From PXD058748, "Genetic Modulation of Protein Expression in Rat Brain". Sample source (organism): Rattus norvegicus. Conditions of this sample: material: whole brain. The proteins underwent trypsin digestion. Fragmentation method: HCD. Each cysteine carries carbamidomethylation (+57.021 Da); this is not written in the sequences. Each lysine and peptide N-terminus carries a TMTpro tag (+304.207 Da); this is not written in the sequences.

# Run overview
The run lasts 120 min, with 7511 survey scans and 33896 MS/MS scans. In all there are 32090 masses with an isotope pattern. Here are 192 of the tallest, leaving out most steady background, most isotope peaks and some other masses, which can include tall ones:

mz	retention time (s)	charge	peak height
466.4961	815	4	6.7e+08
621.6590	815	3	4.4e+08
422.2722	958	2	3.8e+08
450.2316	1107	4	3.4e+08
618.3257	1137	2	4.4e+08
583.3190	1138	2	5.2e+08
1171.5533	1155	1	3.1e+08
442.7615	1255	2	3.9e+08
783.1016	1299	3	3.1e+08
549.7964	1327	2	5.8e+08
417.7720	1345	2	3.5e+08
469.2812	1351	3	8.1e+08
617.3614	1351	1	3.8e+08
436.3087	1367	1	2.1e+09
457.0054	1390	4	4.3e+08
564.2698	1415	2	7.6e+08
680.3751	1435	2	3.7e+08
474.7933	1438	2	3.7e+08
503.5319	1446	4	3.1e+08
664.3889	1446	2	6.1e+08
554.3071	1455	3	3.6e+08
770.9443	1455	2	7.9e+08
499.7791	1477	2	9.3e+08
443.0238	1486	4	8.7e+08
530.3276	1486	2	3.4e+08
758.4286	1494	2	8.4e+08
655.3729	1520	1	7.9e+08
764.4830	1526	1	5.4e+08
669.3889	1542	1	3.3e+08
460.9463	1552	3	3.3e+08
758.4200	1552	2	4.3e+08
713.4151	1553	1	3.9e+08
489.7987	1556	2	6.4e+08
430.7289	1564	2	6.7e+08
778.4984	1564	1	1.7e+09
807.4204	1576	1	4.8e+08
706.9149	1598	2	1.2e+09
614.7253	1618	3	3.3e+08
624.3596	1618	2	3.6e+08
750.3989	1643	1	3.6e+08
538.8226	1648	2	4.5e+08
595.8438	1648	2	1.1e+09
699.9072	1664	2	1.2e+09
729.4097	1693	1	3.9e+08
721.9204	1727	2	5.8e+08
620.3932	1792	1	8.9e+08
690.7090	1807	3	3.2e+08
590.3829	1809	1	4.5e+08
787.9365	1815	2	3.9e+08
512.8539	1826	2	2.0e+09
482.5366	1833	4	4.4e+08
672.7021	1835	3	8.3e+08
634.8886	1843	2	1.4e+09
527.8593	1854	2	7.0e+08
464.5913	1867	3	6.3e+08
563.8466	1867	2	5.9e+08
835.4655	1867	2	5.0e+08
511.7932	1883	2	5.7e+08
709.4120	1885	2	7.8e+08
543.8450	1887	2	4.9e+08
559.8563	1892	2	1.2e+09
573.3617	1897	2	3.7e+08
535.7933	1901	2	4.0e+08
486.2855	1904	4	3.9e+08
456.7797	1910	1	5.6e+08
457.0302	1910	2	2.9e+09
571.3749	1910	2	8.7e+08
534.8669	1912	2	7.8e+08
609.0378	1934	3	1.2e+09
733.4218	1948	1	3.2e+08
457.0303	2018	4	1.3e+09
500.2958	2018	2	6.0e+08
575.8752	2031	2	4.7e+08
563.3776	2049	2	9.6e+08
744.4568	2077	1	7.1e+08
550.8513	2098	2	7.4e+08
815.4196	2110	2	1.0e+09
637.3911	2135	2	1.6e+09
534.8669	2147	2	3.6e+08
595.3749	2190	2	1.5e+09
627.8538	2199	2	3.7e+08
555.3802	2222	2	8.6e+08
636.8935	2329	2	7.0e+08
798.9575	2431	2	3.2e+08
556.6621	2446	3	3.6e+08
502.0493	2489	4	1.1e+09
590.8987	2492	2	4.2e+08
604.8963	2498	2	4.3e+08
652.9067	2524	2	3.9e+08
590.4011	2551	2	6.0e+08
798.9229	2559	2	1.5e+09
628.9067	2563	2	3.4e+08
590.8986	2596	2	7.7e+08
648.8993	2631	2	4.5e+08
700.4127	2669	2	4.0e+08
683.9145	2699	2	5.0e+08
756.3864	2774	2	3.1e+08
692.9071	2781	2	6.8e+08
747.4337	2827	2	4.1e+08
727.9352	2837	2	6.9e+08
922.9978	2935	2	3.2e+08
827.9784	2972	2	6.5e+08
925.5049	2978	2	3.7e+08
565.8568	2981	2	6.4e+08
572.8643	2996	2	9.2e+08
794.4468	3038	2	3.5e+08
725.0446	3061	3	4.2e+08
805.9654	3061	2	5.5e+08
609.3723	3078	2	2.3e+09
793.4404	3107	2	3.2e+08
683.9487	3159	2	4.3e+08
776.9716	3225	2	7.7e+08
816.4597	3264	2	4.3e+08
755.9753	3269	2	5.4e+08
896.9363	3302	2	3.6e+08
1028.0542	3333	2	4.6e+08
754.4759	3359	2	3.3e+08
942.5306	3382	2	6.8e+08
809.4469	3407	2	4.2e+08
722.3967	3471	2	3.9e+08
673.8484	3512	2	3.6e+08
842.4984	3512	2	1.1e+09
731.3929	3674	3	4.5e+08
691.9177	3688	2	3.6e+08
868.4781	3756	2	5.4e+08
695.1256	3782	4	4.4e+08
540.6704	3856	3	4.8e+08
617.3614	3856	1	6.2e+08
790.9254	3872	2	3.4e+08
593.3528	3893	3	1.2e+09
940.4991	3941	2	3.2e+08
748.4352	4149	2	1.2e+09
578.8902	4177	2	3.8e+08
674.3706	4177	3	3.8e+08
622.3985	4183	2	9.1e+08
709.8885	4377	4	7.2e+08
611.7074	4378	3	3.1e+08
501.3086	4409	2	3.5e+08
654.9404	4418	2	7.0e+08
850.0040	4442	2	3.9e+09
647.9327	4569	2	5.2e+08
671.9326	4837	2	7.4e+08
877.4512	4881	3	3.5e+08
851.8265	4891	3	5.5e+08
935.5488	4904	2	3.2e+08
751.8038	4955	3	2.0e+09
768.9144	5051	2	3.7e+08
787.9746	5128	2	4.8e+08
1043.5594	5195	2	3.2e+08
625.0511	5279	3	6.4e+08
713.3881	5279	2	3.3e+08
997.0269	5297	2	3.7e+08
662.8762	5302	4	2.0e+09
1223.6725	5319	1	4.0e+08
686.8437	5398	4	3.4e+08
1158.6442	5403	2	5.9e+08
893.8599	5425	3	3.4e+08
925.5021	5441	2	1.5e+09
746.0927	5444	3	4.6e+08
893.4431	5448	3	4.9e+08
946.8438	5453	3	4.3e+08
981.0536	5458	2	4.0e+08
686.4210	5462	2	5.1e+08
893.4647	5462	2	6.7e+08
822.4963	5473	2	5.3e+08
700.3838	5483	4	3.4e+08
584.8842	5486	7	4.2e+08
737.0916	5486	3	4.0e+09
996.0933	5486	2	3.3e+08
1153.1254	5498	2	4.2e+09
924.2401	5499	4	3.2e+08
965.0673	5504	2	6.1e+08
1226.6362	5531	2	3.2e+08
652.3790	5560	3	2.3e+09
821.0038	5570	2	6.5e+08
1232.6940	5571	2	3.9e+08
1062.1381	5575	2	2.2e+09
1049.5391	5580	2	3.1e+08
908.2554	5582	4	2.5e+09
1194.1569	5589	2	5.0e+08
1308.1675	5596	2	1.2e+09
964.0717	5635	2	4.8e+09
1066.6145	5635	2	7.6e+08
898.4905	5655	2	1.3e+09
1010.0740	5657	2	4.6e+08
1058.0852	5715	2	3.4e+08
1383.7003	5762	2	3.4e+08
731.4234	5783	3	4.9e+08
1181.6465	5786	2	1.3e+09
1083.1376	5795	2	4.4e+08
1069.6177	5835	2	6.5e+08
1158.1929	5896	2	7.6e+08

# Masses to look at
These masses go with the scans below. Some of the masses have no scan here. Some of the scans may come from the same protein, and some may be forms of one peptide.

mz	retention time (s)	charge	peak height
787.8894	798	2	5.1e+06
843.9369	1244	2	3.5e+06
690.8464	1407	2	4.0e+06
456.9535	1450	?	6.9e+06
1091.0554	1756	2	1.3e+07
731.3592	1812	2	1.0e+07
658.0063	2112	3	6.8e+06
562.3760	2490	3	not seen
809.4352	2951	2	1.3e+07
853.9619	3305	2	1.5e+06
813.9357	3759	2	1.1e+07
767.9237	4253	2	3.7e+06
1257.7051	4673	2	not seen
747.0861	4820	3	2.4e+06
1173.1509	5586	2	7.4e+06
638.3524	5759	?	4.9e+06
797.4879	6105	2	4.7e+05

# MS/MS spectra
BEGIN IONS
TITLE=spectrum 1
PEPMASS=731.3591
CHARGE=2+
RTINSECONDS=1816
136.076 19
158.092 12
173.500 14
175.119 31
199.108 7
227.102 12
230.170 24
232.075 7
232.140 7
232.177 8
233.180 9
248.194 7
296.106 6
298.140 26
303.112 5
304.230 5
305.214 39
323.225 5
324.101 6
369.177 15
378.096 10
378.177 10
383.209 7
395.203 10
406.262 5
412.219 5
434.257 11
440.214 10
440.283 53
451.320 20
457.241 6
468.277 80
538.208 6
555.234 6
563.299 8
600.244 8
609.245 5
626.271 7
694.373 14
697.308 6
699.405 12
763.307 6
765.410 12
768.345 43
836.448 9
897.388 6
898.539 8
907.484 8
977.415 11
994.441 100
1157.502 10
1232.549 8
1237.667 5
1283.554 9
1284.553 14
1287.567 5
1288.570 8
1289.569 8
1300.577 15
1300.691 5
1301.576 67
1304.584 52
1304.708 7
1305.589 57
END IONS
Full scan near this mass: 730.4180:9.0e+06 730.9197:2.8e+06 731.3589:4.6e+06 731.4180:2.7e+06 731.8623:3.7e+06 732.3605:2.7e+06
Assignments: 136.08 (Y immonium), 158.09 (y1-NH3+), 175.12 (y1+), 199.11 (internal-PE-CO), 227.10 (internal-PE), 232.08 (internal-AC), 232.14 (y2+), 296.11 (internal-CY-CO), 298.14 (internal-PEA), 303.11 (internal-AAC), 305.21 (cleaved tag), 324.10 (internal-CY), 369.18 (internal-PEAA), 378.18 (y3-NH3+), 395.20 (y3+), 440.21 (internal-PEAAA), 440.28 (a1+), 468.28 (b1+), 538.21 (y4-NH3+), 555.23 (y4+), 600.24 (internal-PEAAAC), 609.25 (y5-NH3+), 626.27 (y5+), 694.37 (b3+), 697.31 (y6+), 765.41 (b4+), 768.35 (y7+), 836.45 (b5+), 897.39 (y8+), 907.48 (b6+), 977.42 (y9-NH3+), 994.44 (y9+)
Peptide: YPEAAACYGR
Conf.: firm, 99%
From: E3 ubiquitin-protein ligase CHIP (Stub1, A6HD62)

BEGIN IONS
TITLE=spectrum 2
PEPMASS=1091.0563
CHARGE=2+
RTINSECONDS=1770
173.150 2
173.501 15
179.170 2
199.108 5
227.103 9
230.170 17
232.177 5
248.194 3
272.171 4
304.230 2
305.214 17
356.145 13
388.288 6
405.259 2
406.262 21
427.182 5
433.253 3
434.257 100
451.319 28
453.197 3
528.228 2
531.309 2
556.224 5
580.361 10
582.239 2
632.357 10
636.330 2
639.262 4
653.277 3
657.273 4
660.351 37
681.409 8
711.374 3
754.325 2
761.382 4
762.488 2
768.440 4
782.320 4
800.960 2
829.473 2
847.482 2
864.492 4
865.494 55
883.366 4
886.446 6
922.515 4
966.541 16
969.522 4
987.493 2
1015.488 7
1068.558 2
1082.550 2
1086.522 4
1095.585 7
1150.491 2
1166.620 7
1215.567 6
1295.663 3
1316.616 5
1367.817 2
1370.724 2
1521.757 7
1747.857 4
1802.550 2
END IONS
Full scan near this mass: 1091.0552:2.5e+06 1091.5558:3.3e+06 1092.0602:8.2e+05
Assignments: 199.11 (internal-TP), 227.10 (internal-PE), 305.21 (cleaved tag), 356.15 (internal-EPE), 406.26 (a1+), 427.18 (internal-PEEA), 434.26 (b1+), 451.32 (y1+), 453.20 (internal-PEPE), 531.31 (b2+), 556.22 (internal-PEEAE), 580.36 (y2+), 582.24 (internal-PEPEE), 632.36 (a3+), 653.28 (internal-PEPEEA), 657.27 (internal-PEEAET), 660.35 (b3+), 681.41 (y3+), 761.38 (y11++), 768.44 (y4+), 847.48 (y5-H2O+), 865.49 (y5+), 886.45 (b5+), 966.54 (y6+), 987.49 (a6+), 1015.49 (b6+), 1082.55 (prec-NH3++), 1086.52 (b7+), 1095.59 (y7+), 1166.62 (y8+), 1215.57 (b8+), 1295.66 (y9+), 1316.62 (b9+), 1521.76 (y11+), 1747.86 (y13+)
Peptide: EPEPEEAETPSTEK
Conf.: firm, 99%
From: m7GpppX diphosphatase (Dcps, A0A8J8XPQ6)

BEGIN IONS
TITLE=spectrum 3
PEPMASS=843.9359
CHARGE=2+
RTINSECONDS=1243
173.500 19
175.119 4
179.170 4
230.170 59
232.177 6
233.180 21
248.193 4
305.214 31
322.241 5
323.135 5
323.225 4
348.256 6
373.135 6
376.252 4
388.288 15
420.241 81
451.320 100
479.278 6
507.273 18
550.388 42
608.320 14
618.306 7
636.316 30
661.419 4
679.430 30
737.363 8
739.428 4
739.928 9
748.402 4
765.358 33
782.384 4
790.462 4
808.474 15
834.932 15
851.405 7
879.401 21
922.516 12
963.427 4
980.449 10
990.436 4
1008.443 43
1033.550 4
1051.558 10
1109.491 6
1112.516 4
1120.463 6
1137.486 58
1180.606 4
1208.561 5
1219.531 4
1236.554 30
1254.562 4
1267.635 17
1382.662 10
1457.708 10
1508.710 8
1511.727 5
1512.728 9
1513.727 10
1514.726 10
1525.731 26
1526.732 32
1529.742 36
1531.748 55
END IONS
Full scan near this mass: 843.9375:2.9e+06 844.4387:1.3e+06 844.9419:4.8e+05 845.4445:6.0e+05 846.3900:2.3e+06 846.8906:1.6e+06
Assignments: 305.21 (cleaved tag), 373.14 (internal-EEN), 420.24 (b1+), 451.32 (y1+), 479.28 (a2+), 507.27 (b2+), 550.39 (y2+), 608.32 (a3+), 618.31 (b3-H2O+), 636.32 (b3+), 661.42 (y3-H2O+), 679.43 (y3+), 737.36 (a4+), 765.36 (b4+), 790.46 (y4-H2O+), 808.47 (y4+), 834.93 (prec-H2O++), 851.41 (a5+), 879.40 (b5+), 922.52 (y5+), 980.45 (a6+), 990.44 (b6-H2O+), 1008.44 (b6+), 1033.55 (y6-H2O+), 1051.56 (y6+), 1109.49 (a7+), 1120.46 (b7-NH3+), 1137.49 (b7+), 1180.61 (y7+), 1208.56 (a8+), 1219.53 (b8-NH3+), 1236.55 (b8+), 1267.64 (y8+)
Peptide: DSEENEEVK
Conf.: firm, 99%
From: Cyclin-dependent kinase-like 5 (Cdkl5, A0ABK0LP10)

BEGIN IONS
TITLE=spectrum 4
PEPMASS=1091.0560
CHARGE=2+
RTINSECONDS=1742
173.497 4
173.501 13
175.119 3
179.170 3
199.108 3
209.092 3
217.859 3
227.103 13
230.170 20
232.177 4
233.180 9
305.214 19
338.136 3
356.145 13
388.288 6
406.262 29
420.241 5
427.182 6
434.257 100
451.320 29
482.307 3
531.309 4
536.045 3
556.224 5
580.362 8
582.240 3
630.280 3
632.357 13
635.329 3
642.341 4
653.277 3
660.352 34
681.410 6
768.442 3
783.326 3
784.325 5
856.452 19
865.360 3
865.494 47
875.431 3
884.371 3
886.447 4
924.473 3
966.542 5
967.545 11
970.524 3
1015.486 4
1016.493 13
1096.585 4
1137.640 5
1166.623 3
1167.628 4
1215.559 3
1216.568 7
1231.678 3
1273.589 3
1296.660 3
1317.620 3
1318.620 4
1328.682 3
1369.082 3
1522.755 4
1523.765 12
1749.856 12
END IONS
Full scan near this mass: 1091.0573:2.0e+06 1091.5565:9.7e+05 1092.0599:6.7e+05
The same precursor as scan 2 and at about the same time. The peaks in common include that scan's b8+, y1+, y2+, y3+, y4+, y5+, y6+ and y8+.
Assignments: 199.11 (internal-TP), 209.09 (internal-PE-H2O), 227.10 (internal-PE), 305.21 (cleaved tag), 338.14 (internal-EPE-H2O), 356.15 (internal-EPE), 406.26 (a1+), 427.18 (internal-PEEA), 434.26 (b1+), 451.32 (y1+), 531.31 (b2+), 556.22 (internal-PEEAE), 580.36 (y2+), 582.24 (internal-PEPEE), 632.36 (a3+), 642.34 (b3-H2O+), 653.28 (internal-PEPEEA), 660.35 (b3+), 681.41 (y3+), 768.44 (y4+), 865.49 (y5+), 886.45 (b5+), 966.54 (y6+), 1015.49 (b6+), 1166.62 (y8+), 1215.56 (b8+)
Peptide: EPEPEEAETPSTEK
Conf.: firm, 99%
From: m7GpppX diphosphatase (Dcps, A0A8J8XPQ6)

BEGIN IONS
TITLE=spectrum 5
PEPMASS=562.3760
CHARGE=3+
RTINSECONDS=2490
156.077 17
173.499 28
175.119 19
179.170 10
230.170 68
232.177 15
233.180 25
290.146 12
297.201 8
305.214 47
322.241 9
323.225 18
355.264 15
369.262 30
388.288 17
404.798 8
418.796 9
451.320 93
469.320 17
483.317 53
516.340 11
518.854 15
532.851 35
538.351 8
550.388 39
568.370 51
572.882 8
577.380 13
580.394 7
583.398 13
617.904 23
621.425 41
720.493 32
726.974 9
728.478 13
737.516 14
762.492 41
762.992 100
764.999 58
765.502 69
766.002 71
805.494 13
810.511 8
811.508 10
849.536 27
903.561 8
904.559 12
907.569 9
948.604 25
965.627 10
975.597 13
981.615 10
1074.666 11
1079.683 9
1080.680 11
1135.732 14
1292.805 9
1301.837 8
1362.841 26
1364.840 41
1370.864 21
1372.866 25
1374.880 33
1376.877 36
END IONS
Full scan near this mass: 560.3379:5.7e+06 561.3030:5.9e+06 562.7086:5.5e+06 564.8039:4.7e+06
Assignments: 305.21 (cleaved tag), 369.26 (b1++), 418.80 (b2++), 451.32 (y1+), 483.32 (b3++), 532.85 (b4++), 550.39 (y2+), 568.37 (b5++), 617.90 (b6++), 621.43 (y3+), 720.49 (y4+), 737.52 (b1+), 849.54 (y5+), 948.60 (y6+), 965.63 (b3+), 1135.73 (b5+)
Peptide: KVEVAVK
Conf.: firm, 99%
From: Acetoacetyl-CoA synthetase (Aacs, Q9JMI1)

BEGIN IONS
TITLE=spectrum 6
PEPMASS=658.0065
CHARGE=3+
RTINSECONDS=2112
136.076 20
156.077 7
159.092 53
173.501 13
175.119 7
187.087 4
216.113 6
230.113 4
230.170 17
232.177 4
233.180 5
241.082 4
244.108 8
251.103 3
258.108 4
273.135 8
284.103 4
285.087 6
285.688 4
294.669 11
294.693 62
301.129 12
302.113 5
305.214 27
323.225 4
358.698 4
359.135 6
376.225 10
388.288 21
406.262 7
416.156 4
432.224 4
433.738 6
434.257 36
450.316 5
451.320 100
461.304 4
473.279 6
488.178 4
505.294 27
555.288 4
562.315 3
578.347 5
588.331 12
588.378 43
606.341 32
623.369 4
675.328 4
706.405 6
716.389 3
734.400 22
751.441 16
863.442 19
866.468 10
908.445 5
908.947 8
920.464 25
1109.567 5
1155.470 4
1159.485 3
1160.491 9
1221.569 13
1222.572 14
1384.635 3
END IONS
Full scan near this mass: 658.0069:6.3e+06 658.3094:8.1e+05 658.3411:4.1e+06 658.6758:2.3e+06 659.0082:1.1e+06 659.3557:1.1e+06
Assignments: 136.08 (Y immonium), 159.09 (W immonium), 216.11 (internal-GW-CO), 230.11 (internal-TQ), 244.11 (internal-GW), 258.11 (internal-QE), 273.14 (internal-YH-CO), 294.69 (y2++), 301.13 (internal-YH), 302.11 (internal-WD), 305.21 (cleaved tag), 359.14 (internal-GWD), 376.23 (y3++), 406.26 (a1+), 416.16 (internal-DYH), 433.74 (y4++), 434.26 (b1+), 451.32 (y1+), 488.18 (internal-EGWD), 505.29 (b2+), 555.29 (y6++), 578.35 (a3+), 588.33 (b3-H2O+), 588.38 (y2+), 606.34 (b3+), 675.33 (y8-NH3++), 706.41 (a4+), 716.39 (b4-H2O+), 734.40 (b4+), 751.44 (y3+), 863.44 (b5+), 866.47 (y4+), 920.46 (b6+), 1109.57 (y6+), 1221.57 (b8+), 1222.57 (b8+ isotope), 1384.64 (b9+)
Peptide: EATQEGWDYHK
Conf.: firm, 99%
From: A-kinase anchor protein SPHKAP (Sphkap, P0C6C0)

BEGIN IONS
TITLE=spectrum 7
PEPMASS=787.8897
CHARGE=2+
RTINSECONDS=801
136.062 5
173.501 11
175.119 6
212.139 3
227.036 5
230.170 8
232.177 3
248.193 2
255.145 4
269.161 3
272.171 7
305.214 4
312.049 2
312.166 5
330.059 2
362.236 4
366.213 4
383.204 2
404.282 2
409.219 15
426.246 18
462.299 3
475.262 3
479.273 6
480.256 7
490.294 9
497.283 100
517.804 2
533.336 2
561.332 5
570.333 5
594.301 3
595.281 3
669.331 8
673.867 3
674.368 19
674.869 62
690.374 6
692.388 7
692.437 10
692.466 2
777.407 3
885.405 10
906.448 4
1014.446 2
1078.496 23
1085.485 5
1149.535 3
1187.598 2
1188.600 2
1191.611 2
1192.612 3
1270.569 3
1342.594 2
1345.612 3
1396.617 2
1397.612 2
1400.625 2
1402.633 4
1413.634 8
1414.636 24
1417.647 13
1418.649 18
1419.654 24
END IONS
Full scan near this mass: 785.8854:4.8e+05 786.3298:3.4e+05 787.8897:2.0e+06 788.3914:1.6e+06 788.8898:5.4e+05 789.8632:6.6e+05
Assignments: 175.12 (y1+), 255.15 (y2-NH3+), 272.17 (y2+), 305.21 (cleaved tag), 312.17 (y3-NH3+), 362.24 (b1+), 409.22 (y4-NH3+), 426.25 (y4+), 462.30 (a2+), 480.26 (y5-NH3+), 490.29 (b2+), 497.28 (y5+), 533.34 (a3+), 561.33 (b3+), 594.30 (y6-H2O+), 595.28 (y6-NH3+), 669.33 (y7+), 690.37 (b4+), 777.41 (b5+), 885.41 (y9+), 906.45 (b6+), 1014.45 (y10+), 1078.50 (b8+), 1085.49 (y11+), 1149.54 (b9+)
Peptide: GQAESEGDAPGPR
Conf.: firm, 99%
From: Cell growth regulator with EF hand domain protein 1 (Cgref1, P97586)

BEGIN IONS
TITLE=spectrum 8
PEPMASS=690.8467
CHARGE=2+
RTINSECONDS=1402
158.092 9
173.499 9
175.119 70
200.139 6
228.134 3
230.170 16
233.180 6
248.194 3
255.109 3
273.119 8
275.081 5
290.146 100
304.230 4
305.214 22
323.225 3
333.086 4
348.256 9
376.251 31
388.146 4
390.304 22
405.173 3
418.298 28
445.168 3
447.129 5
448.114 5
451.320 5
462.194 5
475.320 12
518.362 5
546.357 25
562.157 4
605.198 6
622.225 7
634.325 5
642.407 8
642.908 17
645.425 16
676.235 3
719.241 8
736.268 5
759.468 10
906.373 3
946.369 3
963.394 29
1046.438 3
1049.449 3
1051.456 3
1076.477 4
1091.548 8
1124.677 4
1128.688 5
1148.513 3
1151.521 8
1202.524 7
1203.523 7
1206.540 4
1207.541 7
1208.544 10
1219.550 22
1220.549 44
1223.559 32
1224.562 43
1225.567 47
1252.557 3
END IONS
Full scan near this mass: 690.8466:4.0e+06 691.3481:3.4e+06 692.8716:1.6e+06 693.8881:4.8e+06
Assignments: 158.09 (y1-NH3+), 175.12 (y1+), 228.13 (internal-GAV), 273.12 (y2-NH3+), 275.08 (internal-NC), 290.15 (y2+), 305.21 (cleaved tag), 333.09 (internal-CGD), 388.15 (y3-NH3+), 390.30 (a1+), 405.17 (y3+), 418.30 (b1+), 445.17 (y4-NH3+), 447.13 (internal-NCGD), 448.11 (internal-CGDD), 462.19 (y4+), 475.32 (b2+), 518.36 (a3+), 546.36 (b3+), 605.20 (y5-NH3+), 622.23 (y5+), 645.43 (b4+), 719.24 (y6-NH3+), 736.27 (y6+), 759.47 (b5+), 906.37 (y8+), 946.37 (y9-NH3+), 963.39 (y9+), 1091.55 (b8+)
Peptide: IGAVNCGDDR
Conf.: firm, 99%
From: DnaJ homolog subfamily C member 10 (Dnajc10, Q498R3)

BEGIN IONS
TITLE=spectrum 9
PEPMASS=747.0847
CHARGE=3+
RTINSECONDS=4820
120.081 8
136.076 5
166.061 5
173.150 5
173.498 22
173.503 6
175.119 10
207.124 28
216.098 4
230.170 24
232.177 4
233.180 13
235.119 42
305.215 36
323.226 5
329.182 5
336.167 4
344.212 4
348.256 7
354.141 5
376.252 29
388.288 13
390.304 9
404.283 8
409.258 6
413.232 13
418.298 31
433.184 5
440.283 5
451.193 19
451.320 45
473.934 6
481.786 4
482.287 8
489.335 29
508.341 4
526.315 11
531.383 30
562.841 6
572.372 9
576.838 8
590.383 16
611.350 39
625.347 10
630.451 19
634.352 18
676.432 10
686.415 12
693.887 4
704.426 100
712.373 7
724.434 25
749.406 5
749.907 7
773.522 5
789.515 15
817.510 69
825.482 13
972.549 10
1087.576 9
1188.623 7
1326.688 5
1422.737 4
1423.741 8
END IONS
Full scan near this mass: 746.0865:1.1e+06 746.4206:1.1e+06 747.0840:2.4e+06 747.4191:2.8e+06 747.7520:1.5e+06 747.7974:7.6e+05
Assignments: 120.08 (F immonium), 207.12 (internal-PH-CO), 216.10 (internal-TN), 235.12 (internal-PH), 305.22 (cleaved tag), 329.18 (internal-LTN), 336.17 (internal-PHT), 348.26 (a1+), 354.14 (internal-HTD), 376.25 (b1+), 451.19 (internal-PHTD), 451.32 (y1+), 489.34 (b2+), 526.32 (b7++), 572.37 (b3-H2O+), 576.84 (b8++), 590.38 (b3+), 611.35 (y2+), 625.35 (b9-H2O++), 634.35 (b9++), 676.43 (a4+), 686.42 (b4-H2O+), 704.43 (b4+), 724.43 (y3+), 749.41 (b11-H2O++), 749.91 (b11-H2O++ isotope), 789.52 (a5+), 817.51 (b5+), 825.48 (y4+), 972.55 (y5+), 1087.58 (y6+), 1188.62 (y7+), 1422.74 (y9+)
Peptide: ALTNLPHTDFTLCK
Conf.: firm, 99%
From: Eukaryotic translation initiation factor 3 subunit K (Eif3k, A0A8I6AIB7)

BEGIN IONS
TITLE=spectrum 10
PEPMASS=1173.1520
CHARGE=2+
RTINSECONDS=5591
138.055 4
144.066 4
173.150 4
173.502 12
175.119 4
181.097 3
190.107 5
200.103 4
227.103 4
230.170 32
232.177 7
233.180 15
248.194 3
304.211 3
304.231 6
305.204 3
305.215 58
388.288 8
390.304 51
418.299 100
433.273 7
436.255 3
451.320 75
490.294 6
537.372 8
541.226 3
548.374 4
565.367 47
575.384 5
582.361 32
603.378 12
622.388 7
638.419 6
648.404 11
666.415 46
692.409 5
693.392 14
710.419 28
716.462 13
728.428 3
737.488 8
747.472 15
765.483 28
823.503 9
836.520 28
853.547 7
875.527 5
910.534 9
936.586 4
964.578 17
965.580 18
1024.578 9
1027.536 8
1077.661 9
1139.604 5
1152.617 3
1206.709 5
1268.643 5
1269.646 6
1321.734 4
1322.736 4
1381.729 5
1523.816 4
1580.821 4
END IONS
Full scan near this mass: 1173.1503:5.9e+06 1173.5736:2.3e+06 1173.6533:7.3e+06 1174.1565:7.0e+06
Assignments: 200.10 (internal-AQ), 305.22 (cleaved tag), 390.30 (a1+), 418.30 (b1+), 451.32 (y1+), 537.37 (a2+), 565.37 (b2+), 582.36 (y2+), 638.42 (a3+), 648.40 (b3-H2O+), 666.42 (b3+), 692.41 (y3-H2O+), 693.39 (y3-NH3+), 710.42 (y3+), 737.49 (a4+), 747.47 (b4-H2O+), 765.48 (b4+), 823.50 (y4+), 836.52 (b5+), 910.53 (y5+), 936.59 (a6+), 964.58 (b6+), 965.58 (b6+ isotope), 1024.58 (y6+), 1077.66 (b7+), 1139.60 (y7+), 1206.71 (b8+), 1268.64 (y8+), 1269.65 (y8+ isotope), 1321.73 (b9+), 1322.74 (b9+ isotope), 1381.73 (y9+), 1580.82 (y11+)
Peptide: IFTVAQLEDNSIQMK
Conf.: firm, 99%
From: RCG27287, isoform CRA_a (Slc12a6, A6HP46)

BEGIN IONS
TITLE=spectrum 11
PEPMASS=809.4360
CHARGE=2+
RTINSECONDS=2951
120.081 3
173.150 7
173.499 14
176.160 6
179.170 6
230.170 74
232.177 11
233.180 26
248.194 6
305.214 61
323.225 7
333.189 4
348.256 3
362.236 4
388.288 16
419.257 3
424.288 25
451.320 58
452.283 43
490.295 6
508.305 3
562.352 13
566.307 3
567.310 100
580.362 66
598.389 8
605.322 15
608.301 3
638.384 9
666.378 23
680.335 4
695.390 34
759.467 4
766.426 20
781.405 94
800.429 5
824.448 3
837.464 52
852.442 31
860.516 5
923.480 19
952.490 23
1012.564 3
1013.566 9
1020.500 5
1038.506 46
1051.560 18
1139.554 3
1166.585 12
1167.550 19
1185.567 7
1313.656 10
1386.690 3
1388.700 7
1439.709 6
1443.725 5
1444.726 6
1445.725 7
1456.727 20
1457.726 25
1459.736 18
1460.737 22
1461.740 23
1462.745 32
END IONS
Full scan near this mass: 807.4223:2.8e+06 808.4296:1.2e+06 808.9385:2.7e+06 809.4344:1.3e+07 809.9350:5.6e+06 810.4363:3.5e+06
Assignments: 120.08 (F immonium), 305.21 (cleaved tag), 424.29 (a1+), 451.32 (y1+), 452.28 (b1+), 562.35 (y2-H2O+), 567.31 (b2+), 580.36 (y2+), 638.38 (a3+), 666.38 (b3+), 695.39 (y3+), 766.43 (y4+), 781.41 (b4+), 800.43 (prec-H2O++), 824.45 (a5+), 837.46 (y5+), 852.44 (b5+), 923.48 (b6+), 952.49 (y6+), 1020.50 (b7-H2O+), 1038.51 (b7+), 1051.56 (y7+), 1139.55 (a8+), 1166.59 (y8+), 1167.55 (b8+)
Peptide: FDVDAADEK
Conf.: firm, 99%
From: 5'-3' exoribonuclease (Xrn2, A6K799)

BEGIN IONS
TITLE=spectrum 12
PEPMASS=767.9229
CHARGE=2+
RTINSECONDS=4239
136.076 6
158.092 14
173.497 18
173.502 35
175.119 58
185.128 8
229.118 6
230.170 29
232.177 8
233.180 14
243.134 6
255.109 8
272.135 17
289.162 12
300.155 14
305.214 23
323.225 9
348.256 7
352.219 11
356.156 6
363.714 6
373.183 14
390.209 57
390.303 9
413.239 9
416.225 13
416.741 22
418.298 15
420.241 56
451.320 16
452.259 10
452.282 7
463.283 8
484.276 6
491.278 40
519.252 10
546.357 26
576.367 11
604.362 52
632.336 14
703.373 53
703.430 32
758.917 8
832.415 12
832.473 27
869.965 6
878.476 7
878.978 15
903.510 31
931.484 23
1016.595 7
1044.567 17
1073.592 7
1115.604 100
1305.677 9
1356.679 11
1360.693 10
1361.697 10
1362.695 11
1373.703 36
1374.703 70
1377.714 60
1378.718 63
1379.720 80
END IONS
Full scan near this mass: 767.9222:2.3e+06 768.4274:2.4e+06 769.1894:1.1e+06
Assignments: 158.09 (y1-NH3+), 175.12 (y1+), 185.13 (internal-AI), 229.12 (internal-VE), 243.13 (internal-LE), 272.14 (y2-NH3+), 289.16 (y2+), 300.16 (internal-VEA), 305.21 (cleaved tag), 373.18 (y3-NH3+), 390.21 (y3+), 413.24 (internal-AIVE), 420.24 (b1+), 463.28 (a2+), 491.28 (b2+), 519.25 (y4+), 576.37 (a3+), 604.36 (b3+), 632.34 (y5+), 703.37 (y6+), 703.43 (b4+), 758.92 (prec-H2O++), 832.42 (y7+), 832.47 (b5+), 903.51 (b6+), 931.48 (y8+), 1016.60 (b7+), 1044.57 (y9+), 1115.60 (y10+)
Peptide: DAIVEALETNR
Conf.: firm, 99%
From: SNF-related serine/threonine-protein kinase (Snrk, Q63553)

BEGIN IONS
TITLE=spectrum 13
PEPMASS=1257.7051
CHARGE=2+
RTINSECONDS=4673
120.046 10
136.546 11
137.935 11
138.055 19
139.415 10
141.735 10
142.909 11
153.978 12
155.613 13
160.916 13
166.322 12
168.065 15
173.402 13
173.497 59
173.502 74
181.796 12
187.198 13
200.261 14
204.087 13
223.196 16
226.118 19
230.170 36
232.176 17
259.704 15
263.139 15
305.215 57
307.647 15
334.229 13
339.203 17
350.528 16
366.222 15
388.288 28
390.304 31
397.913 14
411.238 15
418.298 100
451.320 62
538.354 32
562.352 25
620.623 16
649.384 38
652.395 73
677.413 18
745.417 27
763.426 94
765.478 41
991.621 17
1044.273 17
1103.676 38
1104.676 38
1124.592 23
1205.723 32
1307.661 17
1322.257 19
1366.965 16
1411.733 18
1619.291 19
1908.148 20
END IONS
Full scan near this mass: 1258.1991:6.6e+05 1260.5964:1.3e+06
Assignments: 226.12 (internal-PQ), 305.22 (cleaved tag), 339.20 (internal-PQI), 390.30 (a1+), 418.30 (b1+), 451.32 (y1+), 538.35 (y2+), 562.35 (b3+), 649.38 (b4+), 652.40 (y3+), 745.42 (b5-H2O+), 763.43 (b5+), 765.48 (y4+), 1103.68 (y7+), 1104.68 (y7+ isotope), 1124.59 (b8+), 1411.73 (b11+)
Peptide: LSGSNPYTSVTPQIINSK
Conf.: firm, 99%
From: Alpha-actinin-4 (Actn4, Q9QXQ0)

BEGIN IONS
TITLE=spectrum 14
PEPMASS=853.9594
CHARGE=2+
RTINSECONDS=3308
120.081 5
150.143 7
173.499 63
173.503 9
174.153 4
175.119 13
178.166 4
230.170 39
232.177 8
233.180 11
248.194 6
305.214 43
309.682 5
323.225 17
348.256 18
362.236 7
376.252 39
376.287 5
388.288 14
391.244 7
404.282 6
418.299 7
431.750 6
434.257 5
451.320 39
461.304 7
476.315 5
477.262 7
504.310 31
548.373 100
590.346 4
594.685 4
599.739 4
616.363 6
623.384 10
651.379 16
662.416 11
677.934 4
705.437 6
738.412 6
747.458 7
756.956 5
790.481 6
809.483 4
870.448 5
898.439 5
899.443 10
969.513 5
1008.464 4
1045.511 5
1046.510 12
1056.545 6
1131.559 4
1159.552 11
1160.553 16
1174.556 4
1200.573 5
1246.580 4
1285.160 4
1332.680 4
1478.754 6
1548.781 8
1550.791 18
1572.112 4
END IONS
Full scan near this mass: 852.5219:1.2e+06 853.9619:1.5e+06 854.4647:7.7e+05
Assignments: 120.08 (F immonium), 305.21 (cleaved tag), 348.26 (a1+), 376.25 (b1+), 451.32 (y1+), 476.32 (a2+), 504.31 (b2+), 548.37 (y2+), 623.38 (a3+), 651.38 (b3+), 662.42 (y3+), 738.41 (b4+), 809.48 (y4+), 870.45 (a5+), 898.44 (b5+), 969.51 (y5+), 1045.51 (b6+), 1056.55 (y6+), 1131.56 (a7+), 1159.55 (b7+)
Peptide: AQFSCFNPK
Conf.: firm, 99%
From: Carbonic anhydrase (Car7, A0A8I6AD38)

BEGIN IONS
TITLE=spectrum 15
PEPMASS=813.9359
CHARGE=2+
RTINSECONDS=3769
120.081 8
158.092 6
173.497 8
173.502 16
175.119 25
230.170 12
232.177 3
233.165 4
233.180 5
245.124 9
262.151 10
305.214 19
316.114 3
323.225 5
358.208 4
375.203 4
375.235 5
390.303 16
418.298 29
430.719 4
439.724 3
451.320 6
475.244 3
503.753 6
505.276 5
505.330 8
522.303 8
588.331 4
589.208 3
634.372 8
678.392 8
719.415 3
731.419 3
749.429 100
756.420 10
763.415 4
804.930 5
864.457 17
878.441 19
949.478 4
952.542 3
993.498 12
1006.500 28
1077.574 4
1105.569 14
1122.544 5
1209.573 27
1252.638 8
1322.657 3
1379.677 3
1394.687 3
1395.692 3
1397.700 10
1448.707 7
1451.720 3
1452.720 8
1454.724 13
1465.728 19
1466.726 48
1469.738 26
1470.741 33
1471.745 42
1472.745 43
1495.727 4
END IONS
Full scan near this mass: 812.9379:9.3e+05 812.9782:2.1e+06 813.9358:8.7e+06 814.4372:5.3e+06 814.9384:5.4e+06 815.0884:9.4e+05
Assignments: 120.08 (F immonium), 158.09 (y1-NH3+), 175.12 (y1+), 245.12 (y2-NH3+), 262.15 (y2+), 305.21 (cleaved tag), 316.11 (internal-EDA), 358.21 (y3-NH3+), 375.20 (internal-AGVF), 375.24 (y3+), 390.30 (a1+), 418.30 (b1+), 505.28 (y4-NH3+), 505.33 (b2+), 522.30 (y4+), 634.37 (b3+), 678.39 (y6+), 731.42 (y7-H2O+), 749.43 (y7+), 763.42 (b4+), 804.93 (prec-H2O++), 864.46 (y8+), 878.44 (b5+), 949.48 (b6+), 993.50 (y9+), 1006.50 (b7+), 1077.57 (a8+), 1105.57 (b8+), 1122.54 (y10+), 1209.57 (y11+), 1252.64 (b9+)
Peptide: LSEEDAGVFISR
Conf.: firm, 99%
From: Nitric oxide synthase 1 (Nos1, P29476)

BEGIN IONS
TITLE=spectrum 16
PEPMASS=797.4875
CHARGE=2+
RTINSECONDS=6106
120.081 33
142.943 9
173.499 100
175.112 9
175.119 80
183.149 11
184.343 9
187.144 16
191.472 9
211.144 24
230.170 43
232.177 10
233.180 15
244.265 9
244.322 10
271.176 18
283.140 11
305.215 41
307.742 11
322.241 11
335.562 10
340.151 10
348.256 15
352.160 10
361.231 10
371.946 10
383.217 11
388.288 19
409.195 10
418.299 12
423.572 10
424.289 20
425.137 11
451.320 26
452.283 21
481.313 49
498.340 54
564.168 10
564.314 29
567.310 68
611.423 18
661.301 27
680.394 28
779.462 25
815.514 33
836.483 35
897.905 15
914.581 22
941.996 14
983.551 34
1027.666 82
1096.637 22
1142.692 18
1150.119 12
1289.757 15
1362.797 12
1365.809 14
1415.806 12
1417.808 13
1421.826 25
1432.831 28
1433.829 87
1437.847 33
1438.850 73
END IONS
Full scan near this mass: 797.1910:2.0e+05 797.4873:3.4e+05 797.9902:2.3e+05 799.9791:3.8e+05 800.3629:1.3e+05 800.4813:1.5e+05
Assignments: 120.08 (F immonium), 175.12 (y1+), 183.15 (internal-IP-CO), 211.14 (internal-IP), 271.18 (y2-NH3+), 305.22 (cleaved tag), 424.29 (a1+), 452.28 (b1+), 481.31 (y4-NH3+), 498.34 (y4+), 567.31 (b2+), 611.42 (y5+), 680.39 (b3+), 779.46 (b4+), 815.51 (y7+), 836.48 (b5+), 914.58 (y8+), 983.55 (b6+), 1027.67 (y9+), 1096.64 (b7+), 1142.69 (y10+)
Peptide: FDLVGFIPLLR
Conf.: firm, 99%
From: Protein VAC14 homolog (Vac14, Q80W92)

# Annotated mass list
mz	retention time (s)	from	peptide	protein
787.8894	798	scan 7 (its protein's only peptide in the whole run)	GQAESEGDAPGPR	Cgref1 (rests on one peptide)
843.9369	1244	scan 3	DSEENEEVK	Cdkl5
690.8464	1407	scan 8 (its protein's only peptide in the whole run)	IGAVNCGDDR	Dnajc10 (rests on one peptide)
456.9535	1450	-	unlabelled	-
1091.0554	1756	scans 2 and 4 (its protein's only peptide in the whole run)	EPEPEEAETPSTEK	Dcps (rests on one peptide)
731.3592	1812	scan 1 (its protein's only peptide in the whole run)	YPEAAACYGR	Stub1 (rests on one peptide)
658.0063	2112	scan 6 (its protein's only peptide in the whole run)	EATQEGWDYHK	Sphkap (rests on one peptide)
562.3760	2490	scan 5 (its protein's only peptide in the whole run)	KVEVAVK	Aacs (rests on one peptide)
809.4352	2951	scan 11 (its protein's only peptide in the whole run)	FDVDAADEK	Xrn2 (rests on one peptide)
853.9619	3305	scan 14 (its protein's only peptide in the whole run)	AQFSCFNPK	Car7 (rests on one peptide)
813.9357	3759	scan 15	LSEEDAGVFISR	Nos1
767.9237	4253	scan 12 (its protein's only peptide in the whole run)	DAIVEALETNR	Snrk (rests on one peptide)
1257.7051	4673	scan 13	LSGSNPYTSVTPQIINSK	Actn4
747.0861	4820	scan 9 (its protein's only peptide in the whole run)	ALTNLPHTDFTLCK	Eif3k (rests on one peptide)
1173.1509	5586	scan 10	IFTVAQLEDNSIQMK	Slc12a6
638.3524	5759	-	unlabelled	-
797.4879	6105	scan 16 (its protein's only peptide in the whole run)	FDLVGFIPLLR	Vac14 (rests on one peptide)